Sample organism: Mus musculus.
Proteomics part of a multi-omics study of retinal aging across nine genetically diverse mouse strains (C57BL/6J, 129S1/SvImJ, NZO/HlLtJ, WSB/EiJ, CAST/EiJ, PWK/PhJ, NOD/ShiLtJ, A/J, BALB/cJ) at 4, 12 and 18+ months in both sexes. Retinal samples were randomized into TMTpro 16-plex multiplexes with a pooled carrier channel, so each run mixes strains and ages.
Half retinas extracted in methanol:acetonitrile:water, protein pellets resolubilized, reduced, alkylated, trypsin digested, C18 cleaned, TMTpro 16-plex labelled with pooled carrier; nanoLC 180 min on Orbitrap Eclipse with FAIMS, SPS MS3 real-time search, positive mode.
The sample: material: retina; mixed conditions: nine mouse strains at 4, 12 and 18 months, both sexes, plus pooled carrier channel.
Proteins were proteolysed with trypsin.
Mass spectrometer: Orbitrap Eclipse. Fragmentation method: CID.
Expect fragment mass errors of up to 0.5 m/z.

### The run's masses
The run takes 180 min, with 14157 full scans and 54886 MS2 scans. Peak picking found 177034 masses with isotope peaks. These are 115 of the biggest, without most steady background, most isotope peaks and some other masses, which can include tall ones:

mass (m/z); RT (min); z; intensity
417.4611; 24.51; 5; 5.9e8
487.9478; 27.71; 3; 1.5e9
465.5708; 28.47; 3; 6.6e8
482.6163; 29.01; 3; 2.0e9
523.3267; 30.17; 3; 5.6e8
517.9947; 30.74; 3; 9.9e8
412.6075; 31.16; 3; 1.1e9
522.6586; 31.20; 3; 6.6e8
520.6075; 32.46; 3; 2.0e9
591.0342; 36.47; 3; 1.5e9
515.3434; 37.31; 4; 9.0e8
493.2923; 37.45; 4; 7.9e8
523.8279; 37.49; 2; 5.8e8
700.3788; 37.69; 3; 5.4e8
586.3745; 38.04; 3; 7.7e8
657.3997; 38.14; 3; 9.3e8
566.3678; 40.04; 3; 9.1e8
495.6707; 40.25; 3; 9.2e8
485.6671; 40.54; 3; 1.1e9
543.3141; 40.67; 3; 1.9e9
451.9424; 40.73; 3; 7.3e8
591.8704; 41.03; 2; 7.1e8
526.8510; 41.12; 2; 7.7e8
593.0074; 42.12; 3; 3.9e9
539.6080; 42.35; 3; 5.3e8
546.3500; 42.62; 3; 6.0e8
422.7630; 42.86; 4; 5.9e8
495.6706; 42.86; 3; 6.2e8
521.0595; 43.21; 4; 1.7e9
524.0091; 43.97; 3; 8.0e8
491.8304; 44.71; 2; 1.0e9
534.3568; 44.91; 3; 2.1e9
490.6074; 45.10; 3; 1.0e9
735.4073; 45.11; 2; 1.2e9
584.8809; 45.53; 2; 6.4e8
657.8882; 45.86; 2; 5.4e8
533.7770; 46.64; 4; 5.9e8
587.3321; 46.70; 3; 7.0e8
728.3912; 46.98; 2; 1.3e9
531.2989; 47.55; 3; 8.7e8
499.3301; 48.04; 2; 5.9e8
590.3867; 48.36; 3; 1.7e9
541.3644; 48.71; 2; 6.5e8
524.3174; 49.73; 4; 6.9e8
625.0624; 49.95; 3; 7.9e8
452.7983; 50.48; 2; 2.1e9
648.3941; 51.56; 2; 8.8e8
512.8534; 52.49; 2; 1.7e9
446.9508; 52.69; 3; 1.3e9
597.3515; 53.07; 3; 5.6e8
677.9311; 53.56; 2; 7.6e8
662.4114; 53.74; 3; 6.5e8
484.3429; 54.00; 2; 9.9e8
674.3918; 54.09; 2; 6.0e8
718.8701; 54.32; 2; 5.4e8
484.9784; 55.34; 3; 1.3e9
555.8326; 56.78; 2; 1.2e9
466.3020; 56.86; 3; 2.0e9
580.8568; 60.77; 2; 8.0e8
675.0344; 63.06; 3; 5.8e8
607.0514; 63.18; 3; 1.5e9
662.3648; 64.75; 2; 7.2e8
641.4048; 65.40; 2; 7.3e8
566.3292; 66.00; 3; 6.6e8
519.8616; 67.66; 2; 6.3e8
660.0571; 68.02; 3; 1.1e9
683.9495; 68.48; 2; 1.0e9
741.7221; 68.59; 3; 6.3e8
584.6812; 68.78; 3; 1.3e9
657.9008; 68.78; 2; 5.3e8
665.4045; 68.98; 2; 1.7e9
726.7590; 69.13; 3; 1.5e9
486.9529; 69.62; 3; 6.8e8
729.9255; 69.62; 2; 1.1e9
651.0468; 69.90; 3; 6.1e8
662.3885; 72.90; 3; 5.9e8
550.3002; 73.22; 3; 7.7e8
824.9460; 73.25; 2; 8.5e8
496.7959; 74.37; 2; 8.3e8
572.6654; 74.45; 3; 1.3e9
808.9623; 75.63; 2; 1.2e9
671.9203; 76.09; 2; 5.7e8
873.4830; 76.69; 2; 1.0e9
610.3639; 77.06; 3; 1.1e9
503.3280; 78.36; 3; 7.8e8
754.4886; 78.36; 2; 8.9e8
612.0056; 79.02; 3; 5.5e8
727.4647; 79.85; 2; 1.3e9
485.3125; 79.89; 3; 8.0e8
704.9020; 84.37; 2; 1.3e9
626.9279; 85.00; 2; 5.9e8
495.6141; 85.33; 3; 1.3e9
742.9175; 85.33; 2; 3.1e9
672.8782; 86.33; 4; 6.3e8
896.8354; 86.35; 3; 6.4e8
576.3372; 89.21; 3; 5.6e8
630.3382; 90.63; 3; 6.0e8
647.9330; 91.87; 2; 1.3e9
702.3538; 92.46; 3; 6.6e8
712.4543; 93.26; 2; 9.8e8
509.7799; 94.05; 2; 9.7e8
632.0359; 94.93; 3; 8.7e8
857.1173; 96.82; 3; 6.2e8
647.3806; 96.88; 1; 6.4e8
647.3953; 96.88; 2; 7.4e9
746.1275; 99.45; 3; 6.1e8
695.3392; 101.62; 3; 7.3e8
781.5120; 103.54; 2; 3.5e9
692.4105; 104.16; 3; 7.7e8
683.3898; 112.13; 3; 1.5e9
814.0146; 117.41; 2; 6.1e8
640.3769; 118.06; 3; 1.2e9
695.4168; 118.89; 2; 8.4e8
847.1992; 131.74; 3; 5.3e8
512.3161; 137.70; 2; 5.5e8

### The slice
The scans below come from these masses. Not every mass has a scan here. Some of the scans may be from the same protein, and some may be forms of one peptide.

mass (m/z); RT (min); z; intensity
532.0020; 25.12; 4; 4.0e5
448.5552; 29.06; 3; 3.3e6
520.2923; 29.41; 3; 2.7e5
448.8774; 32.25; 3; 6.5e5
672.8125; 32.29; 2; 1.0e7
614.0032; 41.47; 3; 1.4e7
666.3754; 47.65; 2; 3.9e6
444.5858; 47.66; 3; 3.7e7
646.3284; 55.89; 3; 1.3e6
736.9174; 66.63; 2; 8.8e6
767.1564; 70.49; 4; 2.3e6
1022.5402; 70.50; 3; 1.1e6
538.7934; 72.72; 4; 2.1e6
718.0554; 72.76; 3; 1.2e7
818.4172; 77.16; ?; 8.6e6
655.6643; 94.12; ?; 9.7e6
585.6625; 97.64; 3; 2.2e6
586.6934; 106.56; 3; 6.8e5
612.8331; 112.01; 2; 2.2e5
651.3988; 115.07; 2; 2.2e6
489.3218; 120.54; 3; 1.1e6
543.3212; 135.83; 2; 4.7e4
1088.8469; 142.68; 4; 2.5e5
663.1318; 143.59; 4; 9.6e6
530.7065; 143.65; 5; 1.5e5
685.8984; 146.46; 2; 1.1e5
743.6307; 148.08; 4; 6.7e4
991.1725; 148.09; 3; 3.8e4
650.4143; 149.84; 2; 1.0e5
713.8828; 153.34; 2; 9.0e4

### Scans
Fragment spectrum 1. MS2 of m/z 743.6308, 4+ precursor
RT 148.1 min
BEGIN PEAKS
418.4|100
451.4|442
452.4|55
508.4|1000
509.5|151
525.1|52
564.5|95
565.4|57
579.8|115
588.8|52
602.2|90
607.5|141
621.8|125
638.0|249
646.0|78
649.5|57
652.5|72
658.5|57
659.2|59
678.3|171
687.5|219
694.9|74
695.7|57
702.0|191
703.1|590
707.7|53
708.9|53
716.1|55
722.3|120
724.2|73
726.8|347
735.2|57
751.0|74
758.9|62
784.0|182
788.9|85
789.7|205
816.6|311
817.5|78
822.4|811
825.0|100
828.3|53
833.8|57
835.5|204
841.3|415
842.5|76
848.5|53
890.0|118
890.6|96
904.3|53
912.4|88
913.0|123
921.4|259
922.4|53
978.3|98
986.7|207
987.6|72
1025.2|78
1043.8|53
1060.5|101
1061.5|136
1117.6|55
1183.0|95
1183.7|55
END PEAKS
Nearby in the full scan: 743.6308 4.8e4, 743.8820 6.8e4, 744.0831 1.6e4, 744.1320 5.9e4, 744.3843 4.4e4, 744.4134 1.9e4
Explained peaks: y1 451.4, y2 508.4, y3 607.5, y9²⁺ 687.5, y12²⁺ 841.3, b1 418.4, b4 816.6, b9²⁺ 703.1, b13²⁺ 921.4, b14²⁺ 986.7, b17²⁺ 1183.0, y1 iso1 452.4, y2 iso1 509.5, b4 iso1 817.5
Suggested sequence: [TMTpro]-IPDWC[Carbamidomethyl]SLNNPPLEMMFDVGK[TMTpro], 90%
Source protein: Actin-related protein 10 (Actr10, Q9QZB7)

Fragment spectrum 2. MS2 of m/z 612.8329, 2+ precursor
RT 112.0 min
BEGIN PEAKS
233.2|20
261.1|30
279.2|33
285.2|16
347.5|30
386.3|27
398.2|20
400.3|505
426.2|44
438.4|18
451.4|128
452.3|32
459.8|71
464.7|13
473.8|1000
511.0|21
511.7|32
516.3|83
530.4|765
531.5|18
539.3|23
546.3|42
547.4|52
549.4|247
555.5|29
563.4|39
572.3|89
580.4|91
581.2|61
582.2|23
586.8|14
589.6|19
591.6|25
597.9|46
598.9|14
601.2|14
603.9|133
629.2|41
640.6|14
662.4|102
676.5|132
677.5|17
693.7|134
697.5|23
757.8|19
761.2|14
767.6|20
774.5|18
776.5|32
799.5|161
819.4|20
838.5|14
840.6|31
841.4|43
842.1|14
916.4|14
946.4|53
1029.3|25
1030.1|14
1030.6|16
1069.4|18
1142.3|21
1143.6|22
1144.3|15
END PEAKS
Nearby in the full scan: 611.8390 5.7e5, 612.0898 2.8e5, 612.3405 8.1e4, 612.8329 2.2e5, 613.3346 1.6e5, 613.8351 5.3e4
Explained peaks: y2 279.2, y3 426.2, y4 563.4, y5 676.5, b2 549.4, b3 662.4, b4 799.5, b4²⁺ 400.3, b5 946.4, b5²⁺ 473.8, b6²⁺ 530.4, precursor-H2O²⁺ 603.9, y5 iso1 677.5
Suggested sequence: [TMTpro]-EDLHFLF, 98%
Source protein: Lupus La protein homolog (Ssb, P32067)

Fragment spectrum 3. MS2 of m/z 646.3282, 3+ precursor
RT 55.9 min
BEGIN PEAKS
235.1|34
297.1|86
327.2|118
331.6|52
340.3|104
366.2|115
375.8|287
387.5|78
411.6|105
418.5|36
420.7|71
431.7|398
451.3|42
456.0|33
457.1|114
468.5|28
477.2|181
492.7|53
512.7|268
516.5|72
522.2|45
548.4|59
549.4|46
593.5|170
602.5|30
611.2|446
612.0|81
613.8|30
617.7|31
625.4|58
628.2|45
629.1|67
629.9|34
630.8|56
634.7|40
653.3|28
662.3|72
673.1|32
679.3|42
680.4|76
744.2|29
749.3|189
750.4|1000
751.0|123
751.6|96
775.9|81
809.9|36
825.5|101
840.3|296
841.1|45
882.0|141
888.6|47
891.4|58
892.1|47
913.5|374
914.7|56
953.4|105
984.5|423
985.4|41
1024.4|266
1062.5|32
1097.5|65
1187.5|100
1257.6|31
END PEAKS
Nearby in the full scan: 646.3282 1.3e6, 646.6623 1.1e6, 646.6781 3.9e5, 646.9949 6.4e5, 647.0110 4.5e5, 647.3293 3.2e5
Explained peaks: y5 653.3, y5²⁺ 327.2, y6 750.4, y6²⁺ 375.8, y7 913.5, y7²⁺ 457.1, y8 984.5, y8²⁺ 492.7, y9 1097.5, y10 1257.6, b2 522.2, b3²⁺ 297.1, b4 680.4, b5 840.3, b6 953.4, b6²⁺ 477.2, b7 1024.4, b7²⁺ 512.7, b8 1187.5, b11²⁺ 775.9, b12²⁺ 825.5, b13²⁺ 882.0, b4-H2O 662.3, b5 iso1 841.1, y7 iso1 914.7, y8 iso1 985.4
Suggested sequence: [TMTpro]-GC[Carbamidomethyl]ASC[Carbamidomethyl]IAYPHEVIR, 99%
Source protein: Solute carrier family 25 member 33 (Slc25a33, Q3TZX3)

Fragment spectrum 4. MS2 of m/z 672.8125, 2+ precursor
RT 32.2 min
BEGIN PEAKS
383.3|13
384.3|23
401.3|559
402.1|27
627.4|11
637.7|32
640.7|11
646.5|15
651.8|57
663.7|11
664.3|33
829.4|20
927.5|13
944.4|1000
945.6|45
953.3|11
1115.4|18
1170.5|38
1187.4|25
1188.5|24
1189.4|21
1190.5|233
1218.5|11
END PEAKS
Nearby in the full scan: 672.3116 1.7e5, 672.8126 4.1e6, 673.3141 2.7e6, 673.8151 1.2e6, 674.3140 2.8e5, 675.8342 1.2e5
Explained peaks: y3 401.3, b4 829.4, b5 944.4, b7 1170.5, y3-NH3 384.3, b5 iso1 945.6
Suggested sequence: [TMTpro]-SNC[Carbamidomethyl]YDPER, 99%
Source protein: Clathrin heavy chain 1 (Cltc, Q68FD5)

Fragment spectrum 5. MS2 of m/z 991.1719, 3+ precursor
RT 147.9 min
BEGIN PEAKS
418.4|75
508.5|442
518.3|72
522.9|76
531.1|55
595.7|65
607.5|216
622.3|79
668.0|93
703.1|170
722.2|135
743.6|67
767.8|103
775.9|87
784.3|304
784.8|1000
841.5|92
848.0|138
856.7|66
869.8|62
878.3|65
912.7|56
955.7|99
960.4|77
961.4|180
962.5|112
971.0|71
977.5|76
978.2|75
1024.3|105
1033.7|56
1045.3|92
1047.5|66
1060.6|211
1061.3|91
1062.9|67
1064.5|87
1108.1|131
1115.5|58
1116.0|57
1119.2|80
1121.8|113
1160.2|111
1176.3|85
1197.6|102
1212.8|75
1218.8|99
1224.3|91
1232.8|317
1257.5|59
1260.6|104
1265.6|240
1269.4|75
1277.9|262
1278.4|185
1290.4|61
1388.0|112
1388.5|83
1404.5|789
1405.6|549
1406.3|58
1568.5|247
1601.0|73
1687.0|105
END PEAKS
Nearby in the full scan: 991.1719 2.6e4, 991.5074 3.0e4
The same neutral mass as scan 1, in a different charge state and at about the same time. Shared peaks include scan 1's b1, b9²⁺, y2, y3 and y12²⁺.
Explained peaks: y2 508.5, y3 607.5, y4 722.2, y8 1260.6, y11²⁺ 784.8, y12²⁺ 841.5, y19²⁺ 1277.9, b1 418.4, b9 1404.5, b9²⁺ 703.1, b12²⁺ 856.7, b18²⁺ 1232.8, b14-H2O²⁺ 977.5, b9 iso1 1405.6
Suggested sequence: [TMTpro]-IPDWC[Carbamidomethyl]SLNNPPLEMMFDVGK[TMTpro], 90%
Source protein: Actin-related protein 10 (Actr10, Q9QZB7)

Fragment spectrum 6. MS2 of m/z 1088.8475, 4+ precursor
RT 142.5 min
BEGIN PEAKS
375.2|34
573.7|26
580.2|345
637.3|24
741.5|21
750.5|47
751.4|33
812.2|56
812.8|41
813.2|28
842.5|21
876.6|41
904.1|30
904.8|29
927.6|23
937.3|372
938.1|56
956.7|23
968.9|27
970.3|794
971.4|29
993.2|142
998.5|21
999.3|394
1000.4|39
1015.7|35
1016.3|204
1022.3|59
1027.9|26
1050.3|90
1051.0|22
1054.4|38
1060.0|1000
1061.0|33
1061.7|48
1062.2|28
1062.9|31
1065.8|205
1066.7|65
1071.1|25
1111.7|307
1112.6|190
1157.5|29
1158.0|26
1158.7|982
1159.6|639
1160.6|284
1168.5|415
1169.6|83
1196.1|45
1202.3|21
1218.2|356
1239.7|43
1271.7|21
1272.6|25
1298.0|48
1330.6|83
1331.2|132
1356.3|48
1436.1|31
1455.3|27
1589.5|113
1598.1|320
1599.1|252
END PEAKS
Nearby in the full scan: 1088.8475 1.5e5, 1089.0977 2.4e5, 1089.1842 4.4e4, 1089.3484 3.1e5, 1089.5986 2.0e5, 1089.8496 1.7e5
Explained peaks: y2 637.3, y3 750.5, y6 1061.7, y7 1158.7, y7²⁺ 580.2, y8 1271.7, b14²⁺ 1062.2, b15²⁺ 1111.7, b16²⁺ 1168.5, b18²⁺ 1298.0, b24²⁺ 1598.1, y16²⁺ or b24³⁺ 1065.8, y7 iso1 1159.6
Suggested sequence: [TMTpro]-NAPTPQEFK[TMTpro]EGEDAVIVC[Carbamidomethyl]DVVSSLPPTIIWK[TMTpro], 90%
Source protein: Neural cell adhesion molecule 1 (Ncam1, P13595)

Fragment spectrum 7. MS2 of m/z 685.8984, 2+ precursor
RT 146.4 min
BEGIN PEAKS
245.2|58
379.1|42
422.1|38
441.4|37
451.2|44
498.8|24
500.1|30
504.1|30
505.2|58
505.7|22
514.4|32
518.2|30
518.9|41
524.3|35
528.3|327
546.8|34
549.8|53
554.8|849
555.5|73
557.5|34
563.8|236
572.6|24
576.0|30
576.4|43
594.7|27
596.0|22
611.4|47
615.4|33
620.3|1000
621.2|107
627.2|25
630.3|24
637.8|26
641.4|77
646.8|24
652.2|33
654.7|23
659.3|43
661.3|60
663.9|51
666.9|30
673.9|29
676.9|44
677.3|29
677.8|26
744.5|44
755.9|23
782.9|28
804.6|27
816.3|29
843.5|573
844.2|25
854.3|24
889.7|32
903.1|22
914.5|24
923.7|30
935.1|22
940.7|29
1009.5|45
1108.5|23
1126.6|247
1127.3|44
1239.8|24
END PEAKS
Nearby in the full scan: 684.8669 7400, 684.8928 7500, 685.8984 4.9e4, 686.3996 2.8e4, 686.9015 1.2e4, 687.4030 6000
Explained peaks: y2 245.2, y5 528.3, b2 615.4, b3 744.5, b4 843.5, b5 940.7, b7 1126.6, b8 1239.8, b6-H2O 1009.5
Suggested sequence: [TMTpro]-YFEVPSVLL, 99%
Source protein: Actin-related protein 10 (Actr10, Q9QZB7)

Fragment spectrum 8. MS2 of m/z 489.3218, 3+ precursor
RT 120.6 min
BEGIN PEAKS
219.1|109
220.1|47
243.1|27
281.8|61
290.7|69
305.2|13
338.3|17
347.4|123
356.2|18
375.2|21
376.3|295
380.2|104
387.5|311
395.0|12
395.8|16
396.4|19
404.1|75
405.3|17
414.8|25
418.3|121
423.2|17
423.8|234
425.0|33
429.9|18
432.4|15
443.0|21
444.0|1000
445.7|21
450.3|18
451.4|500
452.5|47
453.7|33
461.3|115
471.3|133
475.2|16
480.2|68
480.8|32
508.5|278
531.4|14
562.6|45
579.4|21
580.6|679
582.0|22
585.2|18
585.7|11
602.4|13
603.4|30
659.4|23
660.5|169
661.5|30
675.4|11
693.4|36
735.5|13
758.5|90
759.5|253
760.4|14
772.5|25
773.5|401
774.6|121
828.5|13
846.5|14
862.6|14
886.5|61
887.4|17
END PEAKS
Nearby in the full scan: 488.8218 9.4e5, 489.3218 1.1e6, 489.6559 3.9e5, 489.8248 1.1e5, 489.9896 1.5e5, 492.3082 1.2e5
Explained peaks: y1 451.4, y2 580.6, y2²⁺ 290.7, y3 693.4, y3²⁺ 347.4, b1 418.3, b3 660.5, b4 773.5, b4²⁺ 387.5, b5 886.5, b5²⁺ 444.0, b6²⁺ 508.5, y1 iso1 452.5, b3 iso1 661.5, b4 iso1 774.6, b5 iso1 887.4
Suggested sequence: [TMTpro]-IIEIIEK[TMTpro], 35%; or [TMTpro]-LIELLEK[TMTpro], 35%; or [TMTpro]-LLELLEK[TMTpro], 20%
Leucine and isoleucine cannot be told apart here.
Source protein: Clathrin heavy chain 1 (Cltc, Q68FD5) (or a close relative)

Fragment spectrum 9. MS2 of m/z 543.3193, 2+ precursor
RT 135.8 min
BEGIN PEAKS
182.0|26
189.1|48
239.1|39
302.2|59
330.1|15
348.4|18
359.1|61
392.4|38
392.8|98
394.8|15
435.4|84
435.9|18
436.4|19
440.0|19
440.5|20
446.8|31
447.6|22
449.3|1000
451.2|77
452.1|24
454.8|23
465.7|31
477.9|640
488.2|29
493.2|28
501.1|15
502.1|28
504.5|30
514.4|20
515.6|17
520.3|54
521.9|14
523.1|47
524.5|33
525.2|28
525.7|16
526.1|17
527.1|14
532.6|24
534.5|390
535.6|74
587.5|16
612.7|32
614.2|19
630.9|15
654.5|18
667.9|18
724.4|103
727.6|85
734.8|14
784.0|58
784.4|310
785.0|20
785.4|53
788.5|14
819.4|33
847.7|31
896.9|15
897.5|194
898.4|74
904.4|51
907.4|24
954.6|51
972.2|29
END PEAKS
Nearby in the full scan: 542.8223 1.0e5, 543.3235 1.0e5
Explained peaks: y2 189.1, y3 302.2, y4 359.1, b2 523.1, b4 727.6, b5 784.4, b6 897.5, b7 954.6, precursor-H2O²⁺ 534.5, b6 iso1 898.4
Suggested sequence: [TMTpro]-FAGFGIGL, 99%
Source protein: Mitochondrial outer membrane protein SLC25A46 (Slc25a46, Q9CQS4)

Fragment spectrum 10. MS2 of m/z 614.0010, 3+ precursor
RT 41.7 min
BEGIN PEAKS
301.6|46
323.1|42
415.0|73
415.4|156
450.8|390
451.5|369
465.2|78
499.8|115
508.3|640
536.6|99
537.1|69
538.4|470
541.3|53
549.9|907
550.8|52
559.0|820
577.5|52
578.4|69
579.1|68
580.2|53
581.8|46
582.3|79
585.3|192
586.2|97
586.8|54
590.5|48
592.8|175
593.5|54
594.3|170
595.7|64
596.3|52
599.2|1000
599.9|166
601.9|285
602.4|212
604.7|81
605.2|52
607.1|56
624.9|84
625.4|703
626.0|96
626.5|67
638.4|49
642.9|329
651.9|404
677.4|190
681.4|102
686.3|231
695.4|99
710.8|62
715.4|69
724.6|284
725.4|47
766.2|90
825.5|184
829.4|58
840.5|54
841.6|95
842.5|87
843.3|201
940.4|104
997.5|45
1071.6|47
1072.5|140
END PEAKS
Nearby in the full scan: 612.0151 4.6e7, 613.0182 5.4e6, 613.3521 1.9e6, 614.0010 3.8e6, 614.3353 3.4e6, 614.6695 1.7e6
Explained peaks: y1 451.5, y2 538.4, y3 625.4, y4 724.6, y5 825.5, y6 940.4, b1 465.2, b2 602.4, b3 715.4, b4 829.4, b4²⁺ 415.4, b5²⁺ 450.8, b6²⁺ 508.3, b7²⁺ 559.0, b9²⁺ 651.9, b10²⁺ 695.4, b6-H2O 997.5, b7-H2O²⁺ 549.9, b8-H2O²⁺ 599.2, b9-H2O²⁺ 642.9, b10-H2O²⁺ 686.3, y4 iso1 725.4
Suggested sequence: [TMTpro]-C[Carbamidomethyl]HLNADTVSSK[TMTpro], 99%
Source protein: AP-2 complex subunit beta (Ap2b1, Q9DBG3)

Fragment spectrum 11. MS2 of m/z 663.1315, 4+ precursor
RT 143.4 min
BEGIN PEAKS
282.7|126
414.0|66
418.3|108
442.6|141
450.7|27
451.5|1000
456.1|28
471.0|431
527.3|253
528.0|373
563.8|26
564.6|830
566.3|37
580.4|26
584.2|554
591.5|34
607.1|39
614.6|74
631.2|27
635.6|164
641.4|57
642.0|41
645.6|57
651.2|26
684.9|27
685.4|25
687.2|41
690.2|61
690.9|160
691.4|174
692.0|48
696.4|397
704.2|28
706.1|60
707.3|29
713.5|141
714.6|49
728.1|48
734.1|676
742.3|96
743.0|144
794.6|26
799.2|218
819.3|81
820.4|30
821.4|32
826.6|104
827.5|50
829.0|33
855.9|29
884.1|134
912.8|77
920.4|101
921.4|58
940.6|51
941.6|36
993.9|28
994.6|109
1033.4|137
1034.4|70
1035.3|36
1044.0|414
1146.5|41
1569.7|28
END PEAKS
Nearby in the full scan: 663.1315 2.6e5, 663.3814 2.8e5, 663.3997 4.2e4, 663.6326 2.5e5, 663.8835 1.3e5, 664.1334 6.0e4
Explained peaks: y1 451.5, y2 564.6, y2²⁺ 282.7, y6 994.6, y8²⁺ 635.6, y9²⁺ 684.9, y10²⁺ 742.3, y11²⁺ 799.2, y13²⁺ 884.1, b1 418.3, b4 713.5, b5 826.6, b7 940.6, b7²⁺ 471.0, b9²⁺ 584.2, b10²⁺ 641.4, b11²⁺ 691.4, b17²⁺ 1044.0, b4 iso1 714.6, b5 iso1 827.5, b7 iso1 941.6
Suggested sequence: [TMTpro]-LPVVIGGLLDVDC[Carbamidomethyl]SEDVIK[TMTpro], 99%
Source protein: Clathrin heavy chain 1 (Cltc, Q68FD5)

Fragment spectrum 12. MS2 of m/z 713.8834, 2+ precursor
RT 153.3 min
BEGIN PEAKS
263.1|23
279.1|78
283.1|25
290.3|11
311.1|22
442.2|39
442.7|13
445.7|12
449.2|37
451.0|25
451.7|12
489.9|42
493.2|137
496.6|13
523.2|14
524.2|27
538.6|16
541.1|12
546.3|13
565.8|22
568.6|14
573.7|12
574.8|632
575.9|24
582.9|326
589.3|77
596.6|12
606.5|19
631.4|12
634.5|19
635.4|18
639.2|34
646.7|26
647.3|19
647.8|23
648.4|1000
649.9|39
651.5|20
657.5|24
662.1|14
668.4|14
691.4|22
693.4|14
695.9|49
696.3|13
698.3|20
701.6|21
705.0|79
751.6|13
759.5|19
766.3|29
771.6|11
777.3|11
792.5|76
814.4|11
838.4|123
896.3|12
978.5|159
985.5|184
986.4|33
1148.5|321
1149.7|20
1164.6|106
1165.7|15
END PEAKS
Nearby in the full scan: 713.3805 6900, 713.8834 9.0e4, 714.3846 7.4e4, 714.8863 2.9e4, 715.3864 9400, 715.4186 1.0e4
Explained peaks: y2 279.1, y3 442.2, y4 589.3, b5 838.4, b6 985.5, b7 1148.5, precursor-H2O²⁺ 705.0, b6 iso1 986.4, b7 iso1 1149.7
Suggested sequence: [TMTpro]-SFEGLFYFL, 98%
Source protein: Clathrin heavy chain 1 (Cltc, Q68FD5)

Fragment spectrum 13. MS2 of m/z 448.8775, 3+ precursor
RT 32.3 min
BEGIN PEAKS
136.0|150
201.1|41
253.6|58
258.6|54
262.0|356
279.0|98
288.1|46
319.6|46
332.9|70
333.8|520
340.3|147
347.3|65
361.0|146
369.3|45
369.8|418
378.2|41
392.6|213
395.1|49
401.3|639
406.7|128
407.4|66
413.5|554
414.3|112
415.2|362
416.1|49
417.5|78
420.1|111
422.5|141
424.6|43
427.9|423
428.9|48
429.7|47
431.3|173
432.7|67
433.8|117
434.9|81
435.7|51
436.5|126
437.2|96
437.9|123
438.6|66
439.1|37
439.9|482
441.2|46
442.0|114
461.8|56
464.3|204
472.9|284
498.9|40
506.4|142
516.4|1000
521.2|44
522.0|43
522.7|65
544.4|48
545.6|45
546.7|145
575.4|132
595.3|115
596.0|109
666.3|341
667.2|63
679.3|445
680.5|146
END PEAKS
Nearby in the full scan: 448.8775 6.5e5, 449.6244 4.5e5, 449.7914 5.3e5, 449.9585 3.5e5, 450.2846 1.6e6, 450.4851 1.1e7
Explained peaks: y3 401.3, y4 516.4, y5 679.3, y5²⁺ 340.3, y6²⁺ 420.1, b2 506.4, b3 666.3, b4²⁺ 415.2, b5²⁺ 472.9, Y immonium 136.0, b3 iso1 667.2, y5 iso1 680.5
Suggested sequence: [TMTpro]-SNC[Carbamidomethyl]YDPER, 98%
Source protein: Clathrin heavy chain 1 (Cltc, Q68FD5)

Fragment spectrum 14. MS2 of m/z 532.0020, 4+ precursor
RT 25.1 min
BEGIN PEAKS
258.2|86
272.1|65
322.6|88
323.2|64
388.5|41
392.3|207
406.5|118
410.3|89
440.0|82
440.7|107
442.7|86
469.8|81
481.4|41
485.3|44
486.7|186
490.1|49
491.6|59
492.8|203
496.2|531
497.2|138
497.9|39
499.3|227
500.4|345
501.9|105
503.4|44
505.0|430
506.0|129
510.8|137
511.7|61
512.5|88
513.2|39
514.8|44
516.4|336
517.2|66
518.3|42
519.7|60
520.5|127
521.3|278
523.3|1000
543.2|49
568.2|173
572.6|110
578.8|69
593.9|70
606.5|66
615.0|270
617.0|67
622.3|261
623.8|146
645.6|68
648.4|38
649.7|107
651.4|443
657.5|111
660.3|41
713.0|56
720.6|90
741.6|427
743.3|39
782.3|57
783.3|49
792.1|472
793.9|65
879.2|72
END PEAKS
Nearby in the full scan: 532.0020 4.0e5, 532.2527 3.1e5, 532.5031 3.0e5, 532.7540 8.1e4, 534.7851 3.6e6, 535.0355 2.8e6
Explained peaks: y3 392.3, y4 521.3, y5 622.3, y6 782.3, y10²⁺ 648.4, y11²⁺ 713.0, y12²⁺ 741.6, y13²⁺ 792.1, b1 406.5, b8²⁺ 623.8, b14³⁺ 651.4, b8-H2O²⁺ 615.0
Suggested sequence: [TMTpro]-THTGERPYPC[Carbamidomethyl]TEC[Carbamidomethyl]GR, 99%
Source protein: Zinc finger protein 771 (Znf771, Q8BJ90)

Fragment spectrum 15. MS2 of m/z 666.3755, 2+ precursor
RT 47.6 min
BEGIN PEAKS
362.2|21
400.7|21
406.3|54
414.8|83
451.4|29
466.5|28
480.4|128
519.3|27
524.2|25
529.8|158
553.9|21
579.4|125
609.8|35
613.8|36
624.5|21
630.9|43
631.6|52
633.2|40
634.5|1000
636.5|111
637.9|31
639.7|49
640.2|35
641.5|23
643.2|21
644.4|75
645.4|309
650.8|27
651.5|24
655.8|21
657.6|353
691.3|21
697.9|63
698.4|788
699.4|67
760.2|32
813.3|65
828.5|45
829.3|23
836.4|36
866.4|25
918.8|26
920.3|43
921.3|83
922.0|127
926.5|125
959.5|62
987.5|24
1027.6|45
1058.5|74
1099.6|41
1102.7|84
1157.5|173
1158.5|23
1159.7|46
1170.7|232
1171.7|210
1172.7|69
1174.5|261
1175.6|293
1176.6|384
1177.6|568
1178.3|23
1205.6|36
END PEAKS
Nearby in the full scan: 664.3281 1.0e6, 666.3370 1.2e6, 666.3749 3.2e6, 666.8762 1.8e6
Explained peaks: y6 698.4, y7 813.3, y8 926.5, b1 406.3, b2 519.3, b3 634.5, b4 691.3, b5 828.5, b5²⁺ 414.8, b6 959.5, b6²⁺ 480.4, b7 1058.5, b7²⁺ 529.8, b8 1157.5, b8²⁺ 579.4, precursor-H2O²⁺ 657.6, y6 iso1 699.4, b8 iso1 1158.5
Suggested sequence: [TMTpro]-TLDGHMVVR, 99%
Source protein: Neural cell adhesion molecule 1 (Ncam1, P13595)

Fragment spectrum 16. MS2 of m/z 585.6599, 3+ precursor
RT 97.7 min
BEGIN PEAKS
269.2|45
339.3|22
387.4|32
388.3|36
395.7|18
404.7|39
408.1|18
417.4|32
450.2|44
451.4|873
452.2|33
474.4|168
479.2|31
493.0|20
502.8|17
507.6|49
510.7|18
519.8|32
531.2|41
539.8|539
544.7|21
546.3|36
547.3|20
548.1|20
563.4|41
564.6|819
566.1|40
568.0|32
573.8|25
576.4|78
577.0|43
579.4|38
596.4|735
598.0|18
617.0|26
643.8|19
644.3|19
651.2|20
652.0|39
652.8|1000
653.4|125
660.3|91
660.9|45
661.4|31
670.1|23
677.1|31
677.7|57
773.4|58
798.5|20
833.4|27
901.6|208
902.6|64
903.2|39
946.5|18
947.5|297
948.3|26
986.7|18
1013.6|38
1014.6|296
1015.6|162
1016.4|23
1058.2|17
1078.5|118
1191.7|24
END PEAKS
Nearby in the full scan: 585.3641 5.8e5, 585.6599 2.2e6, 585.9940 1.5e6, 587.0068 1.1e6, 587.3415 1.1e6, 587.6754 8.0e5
Explained peaks: y1 451.4, y2 564.6, y3 677.7, b2 507.6, b4 833.4, b4²⁺ 417.4, b5 947.5, b5²⁺ 474.4, b6 1078.5, b6²⁺ 539.8, b7 1191.7, b7²⁺ 596.4, b8²⁺ 652.8, y1 iso1 452.2, b5 iso1 948.3
Suggested sequence: [TMTpro]-SDYYNMLLK[TMTpro], 99%
Source protein: AP-2 complex subunit beta (Ap2b1, Q9DBG3)

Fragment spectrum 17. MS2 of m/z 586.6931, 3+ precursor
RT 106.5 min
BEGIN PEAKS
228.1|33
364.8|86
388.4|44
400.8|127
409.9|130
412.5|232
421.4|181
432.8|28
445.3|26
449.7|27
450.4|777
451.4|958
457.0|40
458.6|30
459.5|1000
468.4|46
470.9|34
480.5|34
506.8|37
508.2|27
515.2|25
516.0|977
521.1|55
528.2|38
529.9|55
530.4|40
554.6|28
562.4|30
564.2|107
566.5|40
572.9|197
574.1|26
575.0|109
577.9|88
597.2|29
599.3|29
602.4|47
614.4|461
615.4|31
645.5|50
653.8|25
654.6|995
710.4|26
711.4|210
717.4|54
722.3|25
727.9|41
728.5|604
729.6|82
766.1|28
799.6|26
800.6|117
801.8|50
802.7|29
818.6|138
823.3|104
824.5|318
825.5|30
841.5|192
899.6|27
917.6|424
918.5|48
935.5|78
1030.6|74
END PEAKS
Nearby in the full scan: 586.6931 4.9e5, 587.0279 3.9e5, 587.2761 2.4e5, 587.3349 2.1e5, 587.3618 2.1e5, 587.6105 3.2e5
Explained peaks: y1 451.4, y2 614.4, y3 728.5, y3²⁺ 364.8, y4 841.5, y4²⁺ 421.4, y5²⁺ 470.9, b3 602.4, b4 717.4, b5 818.6, b5²⁺ 409.9, b6 917.6, b6²⁺ 459.5, b7²⁺ 516.0, b8²⁺ 572.9, b9²⁺ 654.6, y3-H2O 710.4, y3-NH3 711.4, y4-NH3 824.5, b5-H2O 800.6, b5-H2O²⁺ 400.8, b6-H2O 899.6, b6-H2O²⁺ 450.4, y2 iso1 615.4, y3 iso1 729.6, b5-H2O iso1 801.8, y4-NH3 iso1 825.5, b6 iso1 918.5
Suggested sequence: [TMTpro]-AIIDTVINYK[TMTpro], 99%
Source protein: SWI/SNF-related matrix-associated actin-dependent regulator of chromatin subfamily A member 2 (Smarca2, Q6DIC0)

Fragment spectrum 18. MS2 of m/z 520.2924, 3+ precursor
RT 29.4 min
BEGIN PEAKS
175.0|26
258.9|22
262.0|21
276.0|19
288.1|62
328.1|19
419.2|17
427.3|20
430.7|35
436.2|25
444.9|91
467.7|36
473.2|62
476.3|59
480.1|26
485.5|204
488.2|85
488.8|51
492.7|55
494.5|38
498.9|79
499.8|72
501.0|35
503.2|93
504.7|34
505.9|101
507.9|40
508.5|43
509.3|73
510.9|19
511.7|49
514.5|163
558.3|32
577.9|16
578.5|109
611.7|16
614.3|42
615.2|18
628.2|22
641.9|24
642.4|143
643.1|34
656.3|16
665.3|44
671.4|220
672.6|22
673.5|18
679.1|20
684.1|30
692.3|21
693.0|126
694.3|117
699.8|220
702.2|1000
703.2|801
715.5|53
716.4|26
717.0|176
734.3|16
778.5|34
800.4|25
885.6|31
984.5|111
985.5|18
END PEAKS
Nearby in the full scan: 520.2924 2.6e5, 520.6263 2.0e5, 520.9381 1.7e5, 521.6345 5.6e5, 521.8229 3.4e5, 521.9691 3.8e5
Explained peaks: y5 614.3, y6 671.4, y7 800.4, y9 984.5, y9²⁺ 492.7, b5²⁺ 444.9, b8²⁺ 578.5, b9²⁺ 642.4, b10²⁺ 693.0, b2-NH3 558.3, precursor-H2O³⁺ 514.5, y5 iso1 615.2, y9 iso1 985.5
Suggested sequence: [TMTpro]-NRPSEGPLQTR, 99%
Source protein: Clathrin heavy chain 1 (Cltc, Q68FD5)

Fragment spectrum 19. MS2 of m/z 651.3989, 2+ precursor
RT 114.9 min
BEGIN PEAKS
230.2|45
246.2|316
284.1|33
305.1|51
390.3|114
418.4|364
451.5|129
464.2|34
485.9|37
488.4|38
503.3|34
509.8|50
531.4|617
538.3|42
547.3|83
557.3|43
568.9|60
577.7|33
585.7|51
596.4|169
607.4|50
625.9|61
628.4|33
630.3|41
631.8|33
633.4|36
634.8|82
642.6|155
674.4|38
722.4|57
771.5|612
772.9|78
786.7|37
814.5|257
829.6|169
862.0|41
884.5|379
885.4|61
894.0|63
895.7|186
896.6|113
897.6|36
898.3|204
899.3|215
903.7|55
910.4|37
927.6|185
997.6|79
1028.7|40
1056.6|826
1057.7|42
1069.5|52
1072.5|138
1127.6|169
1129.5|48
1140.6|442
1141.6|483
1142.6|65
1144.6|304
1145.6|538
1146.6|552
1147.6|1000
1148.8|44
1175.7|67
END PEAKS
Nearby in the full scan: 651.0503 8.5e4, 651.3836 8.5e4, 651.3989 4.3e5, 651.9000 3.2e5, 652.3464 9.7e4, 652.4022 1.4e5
Explained peaks: y2 246.2, y4 488.4, y5 674.4, y6 771.5, y7 884.5, b1 418.4, b2 531.4, b3 628.4, b4 814.5, b5 927.6, b6 1056.6, b7 1127.6, a1 390.3, a2 503.3, a6 1028.7, precursor-H2O²⁺ 642.6, y7 iso1 885.4, b6 iso1 1057.7
Suggested sequence: [TMTpro]-LLPWLEAR, 99%
Source protein: Clathrin heavy chain 1 (Cltc, Q68FD5)

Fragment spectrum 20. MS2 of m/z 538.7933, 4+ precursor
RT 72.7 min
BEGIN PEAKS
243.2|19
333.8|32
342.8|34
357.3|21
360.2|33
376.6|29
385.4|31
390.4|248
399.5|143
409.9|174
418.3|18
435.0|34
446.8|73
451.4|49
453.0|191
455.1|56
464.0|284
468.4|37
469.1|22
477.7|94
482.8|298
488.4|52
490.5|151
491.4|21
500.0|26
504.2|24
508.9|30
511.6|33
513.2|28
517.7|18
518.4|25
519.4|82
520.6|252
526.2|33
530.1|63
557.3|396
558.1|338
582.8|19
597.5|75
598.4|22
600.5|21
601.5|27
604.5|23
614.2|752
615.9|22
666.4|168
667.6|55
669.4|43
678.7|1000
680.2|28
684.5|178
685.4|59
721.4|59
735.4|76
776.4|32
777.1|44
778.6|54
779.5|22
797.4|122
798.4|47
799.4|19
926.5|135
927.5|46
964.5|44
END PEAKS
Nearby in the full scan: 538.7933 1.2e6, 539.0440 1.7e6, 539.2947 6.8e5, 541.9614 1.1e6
Explained peaks: y3 360.2, y4 488.4, y7²⁺ 399.5, y8²⁺ 477.7, y9²⁺ 557.3, y10²⁺ 614.2, y10³⁺ 409.9, y12³⁺ 490.5, y13³⁺ 519.4, b1 468.4, b2 597.5, b3 684.5, b5 926.5, b5²⁺ 464.0, b10²⁺ 776.4, b3-H2O 666.4, y11²⁺ or b8²⁺ 678.7, y7 or b4 797.4, b2 iso1 598.4, b3-H2O iso1 667.6, b3 iso1 685.4, b5 iso1 927.5
Suggested sequence: [TMTpro]-YESLELC[Carbamidomethyl]RPVLQQGR, 99%
Source protein: Clathrin heavy chain 1 (Cltc, Q68FD5)

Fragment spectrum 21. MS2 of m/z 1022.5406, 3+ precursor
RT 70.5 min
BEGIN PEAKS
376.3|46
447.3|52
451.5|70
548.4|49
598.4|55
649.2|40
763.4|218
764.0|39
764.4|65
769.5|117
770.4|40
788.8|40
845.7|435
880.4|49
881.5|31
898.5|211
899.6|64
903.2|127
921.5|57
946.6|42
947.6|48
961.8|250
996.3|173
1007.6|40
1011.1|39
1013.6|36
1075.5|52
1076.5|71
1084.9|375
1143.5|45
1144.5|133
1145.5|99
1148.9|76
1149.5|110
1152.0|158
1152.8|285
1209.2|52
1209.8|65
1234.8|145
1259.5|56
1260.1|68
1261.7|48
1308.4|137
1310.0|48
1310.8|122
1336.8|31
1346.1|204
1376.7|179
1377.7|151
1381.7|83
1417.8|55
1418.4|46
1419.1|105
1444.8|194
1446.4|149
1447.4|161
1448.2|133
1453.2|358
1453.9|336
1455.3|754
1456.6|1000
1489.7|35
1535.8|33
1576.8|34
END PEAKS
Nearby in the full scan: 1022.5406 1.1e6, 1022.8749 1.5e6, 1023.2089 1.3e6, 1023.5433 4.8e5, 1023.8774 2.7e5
Explained peaks: y2 598.4, y4 769.5, y5 898.5, y6 1013.6, y7 1144.5, y8 1576.8, y8²⁺ 788.8, y9²⁺ 845.7, y10²⁺ 903.2, y12²⁺ 996.3, y15²⁺ 1152.0, y16²⁺ 1209.2, y17²⁺ 1260.1, y19²⁺ 1346.1, b1 376.3, b2 447.3, b3 548.4, b4 649.2, b5 763.4, b7 947.6, b8 1075.5, b10 1261.7, b11 1376.7, b12 1489.7, b13²⁺ 961.8, b15²⁺ 1084.9, b16²⁺ 1149.5, b18²⁺ 1234.8, b19²⁺ 1308.4, y5-H2O 880.4, y19-H2O²⁺ 1336.8, y4 iso1 770.4, y5 iso1 899.6, y7 iso1 1145.5, b11 iso1 1377.7
Suggested sequence: [TMTpro]-AATTNPSQGEDLK[TMTpro]MDEGNFK[TMTpro], 99%
Source protein: Neural cell adhesion molecule 1 (Ncam1, P13595)

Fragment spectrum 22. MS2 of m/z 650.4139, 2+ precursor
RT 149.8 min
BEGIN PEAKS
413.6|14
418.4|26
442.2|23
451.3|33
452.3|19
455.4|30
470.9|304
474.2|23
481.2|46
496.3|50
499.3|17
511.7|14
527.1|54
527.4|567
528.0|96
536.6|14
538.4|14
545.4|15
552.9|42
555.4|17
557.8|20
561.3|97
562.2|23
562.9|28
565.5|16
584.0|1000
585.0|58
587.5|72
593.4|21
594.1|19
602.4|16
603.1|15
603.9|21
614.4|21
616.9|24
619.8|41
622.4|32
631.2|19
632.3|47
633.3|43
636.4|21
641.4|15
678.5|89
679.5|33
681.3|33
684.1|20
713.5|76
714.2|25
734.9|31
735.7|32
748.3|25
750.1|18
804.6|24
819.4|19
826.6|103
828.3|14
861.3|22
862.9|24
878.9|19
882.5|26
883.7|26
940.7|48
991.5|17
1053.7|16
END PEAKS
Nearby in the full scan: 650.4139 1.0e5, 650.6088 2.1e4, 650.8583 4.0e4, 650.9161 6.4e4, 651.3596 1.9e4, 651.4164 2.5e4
Against scan 11, the neutral mass is about 1349.68 Da lighter. Shared peaks include scan 11's b1, b4, b5 and b7.
Explained peaks: y5 474.2, y6 587.5, y9 882.5, b1 418.4, b3 614.4, b4 713.5, b5 826.6, b7 940.7
Suggested sequence: [TMTpro]-LPVVIGGLLD, 90%
Source protein: Clathrin heavy chain 1 (Cltc, Q68FD5)

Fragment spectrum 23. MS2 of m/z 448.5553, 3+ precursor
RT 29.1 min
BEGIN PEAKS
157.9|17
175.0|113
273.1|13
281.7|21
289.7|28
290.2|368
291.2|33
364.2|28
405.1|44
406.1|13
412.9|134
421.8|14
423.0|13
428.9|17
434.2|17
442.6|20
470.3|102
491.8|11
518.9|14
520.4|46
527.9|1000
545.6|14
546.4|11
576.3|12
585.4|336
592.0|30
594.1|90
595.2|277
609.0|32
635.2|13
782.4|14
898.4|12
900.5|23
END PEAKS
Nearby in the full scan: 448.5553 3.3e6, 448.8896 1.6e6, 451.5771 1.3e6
Explained peaks: y1 175.0, y2 290.2, y3 405.1, y4 520.4, y5 635.2, b2²⁺ 281.7, b4²⁺ 412.9, b6²⁺ 527.9, b7²⁺ 585.4
Suggested sequence: [TMTpro]-TRFDDDDR, 99%
Source protein: Lupus La protein homolog (Ssb, P32067)

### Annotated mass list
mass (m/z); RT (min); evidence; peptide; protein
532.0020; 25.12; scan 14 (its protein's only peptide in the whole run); [TMTpro]-THTGERPYPC[Carbamidomethyl]TEC[Carbamidomethyl]GR; Znf771 (rests on one peptide)
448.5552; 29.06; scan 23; [TMTpro]-TRFDDDDR; Ssb
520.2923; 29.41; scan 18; [TMTpro]-NRPSEGPLQTR; Cltc
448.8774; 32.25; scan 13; [TMTpro]-SNC[Carbamidomethyl]YDPER; Cltc
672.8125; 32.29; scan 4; [TMTpro]-SNC[Carbamidomethyl]YDPER; Cltc
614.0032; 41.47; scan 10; [TMTpro]-C[Carbamidomethyl]HLNADTVSSK[TMTpro]; Ap2b1
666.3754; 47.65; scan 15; [TMTpro]-TLDGHMVVR; Ncam1
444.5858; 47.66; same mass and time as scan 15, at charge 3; [TMTpro]-TLDGHMVVR; Ncam1
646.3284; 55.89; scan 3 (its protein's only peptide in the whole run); [TMTpro]-GC[Carbamidomethyl]ASC[Carbamidomethyl]IAYPHEVIR; Slc25a33 (rests on one peptide)
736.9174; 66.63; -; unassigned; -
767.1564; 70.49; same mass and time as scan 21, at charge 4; [TMTpro]-AATTNPSQGEDLK[TMTpro]MDEGNFK[TMTpro]; Ncam1
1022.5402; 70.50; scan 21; [TMTpro]-AATTNPSQGEDLK[TMTpro]MDEGNFK[TMTpro]; Ncam1
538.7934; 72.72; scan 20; [TMTpro]-YESLELC[Carbamidomethyl]RPVLQQGR; Cltc
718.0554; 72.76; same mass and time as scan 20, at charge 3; [TMTpro]-YESLELC[Carbamidomethyl]RPVLQQGR; Cltc
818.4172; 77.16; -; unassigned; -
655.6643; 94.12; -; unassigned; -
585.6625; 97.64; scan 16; [TMTpro]-SDYYNMLLK[TMTpro]; Ap2b1
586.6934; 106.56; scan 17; [TMTpro]-AIIDTVINYK[TMTpro]; Smarca2
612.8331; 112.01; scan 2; [TMTpro]-EDLHFLF; Ssb
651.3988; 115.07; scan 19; [TMTpro]-LLPWLEAR; Cltc
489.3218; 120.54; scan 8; [TMTpro]-IIEIIEK[TMTpro] (I or L uncertain); Cltc (or a close relative)
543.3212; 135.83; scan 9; [TMTpro]-FAGFGIGL; Slc25a46
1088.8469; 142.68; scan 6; [TMTpro]-NAPTPQEFK[TMTpro]EGEDAVIVC[Carbamidomethyl]DVVSSLPPTIIWK[TMTpro]; Ncam1
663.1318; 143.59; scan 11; [TMTpro]-LPVVIGGLLDVDC[Carbamidomethyl]SEDVIK[TMTpro]; Cltc
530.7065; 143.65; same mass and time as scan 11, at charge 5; [TMTpro]-LPVVIGGLLDVDC[Carbamidomethyl]SEDVIK[TMTpro]; Cltc
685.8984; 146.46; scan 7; [TMTpro]-YFEVPSVLL; Actr10
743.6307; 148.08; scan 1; [TMTpro]-IPDWC[Carbamidomethyl]SLNNPPLEMMFDVGK[TMTpro]; Actr10
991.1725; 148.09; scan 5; [TMTpro]-IPDWC[Carbamidomethyl]SLNNPPLEMMFDVGK[TMTpro]; Actr10
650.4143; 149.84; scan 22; [TMTpro]-LPVVIGGLLD; Cltc
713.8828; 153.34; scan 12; [TMTpro]-SFEGLFYFL; Cltc

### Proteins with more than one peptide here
- Scans 1, 5 and 7: 2 peptides of Actin-related protein 10 (Actr10, Q9QZB7). These scans cover residues 112-120 and 384-403 of its 417 residues.
- Scans 2 and 23: 2 peptides of Lupus La protein homolog (Ssb, P32067). These scans cover residues 246-252 and 377-384 of its 415 residues.
- Scans 4, 8, 11, 12, 13, 18, 19, 20 and 22: 8 peptides of Clathrin heavy chain 1 (Cltc, Q68FD5). These scans cover residues 430-444, 573-583, 707-715, 751-758, 812-830, 858-865 and 1004-1010 of its 1675 residues. 1 of the peptides could also come from a close relative.
- Scans 6, 15 and 21: 3 peptides of Neural cell adhesion molecule 1 (Ncam1, P13595). These scans cover residues 122-152, 355-363 and 1010-1029 of its 1115 residues.
- Scans 10 and 16: 2 peptides of AP-2 complex subunit beta (Ap2b1, Q9DBG3). These scans cover residues 274-282 and 857-867 of its 937 residues.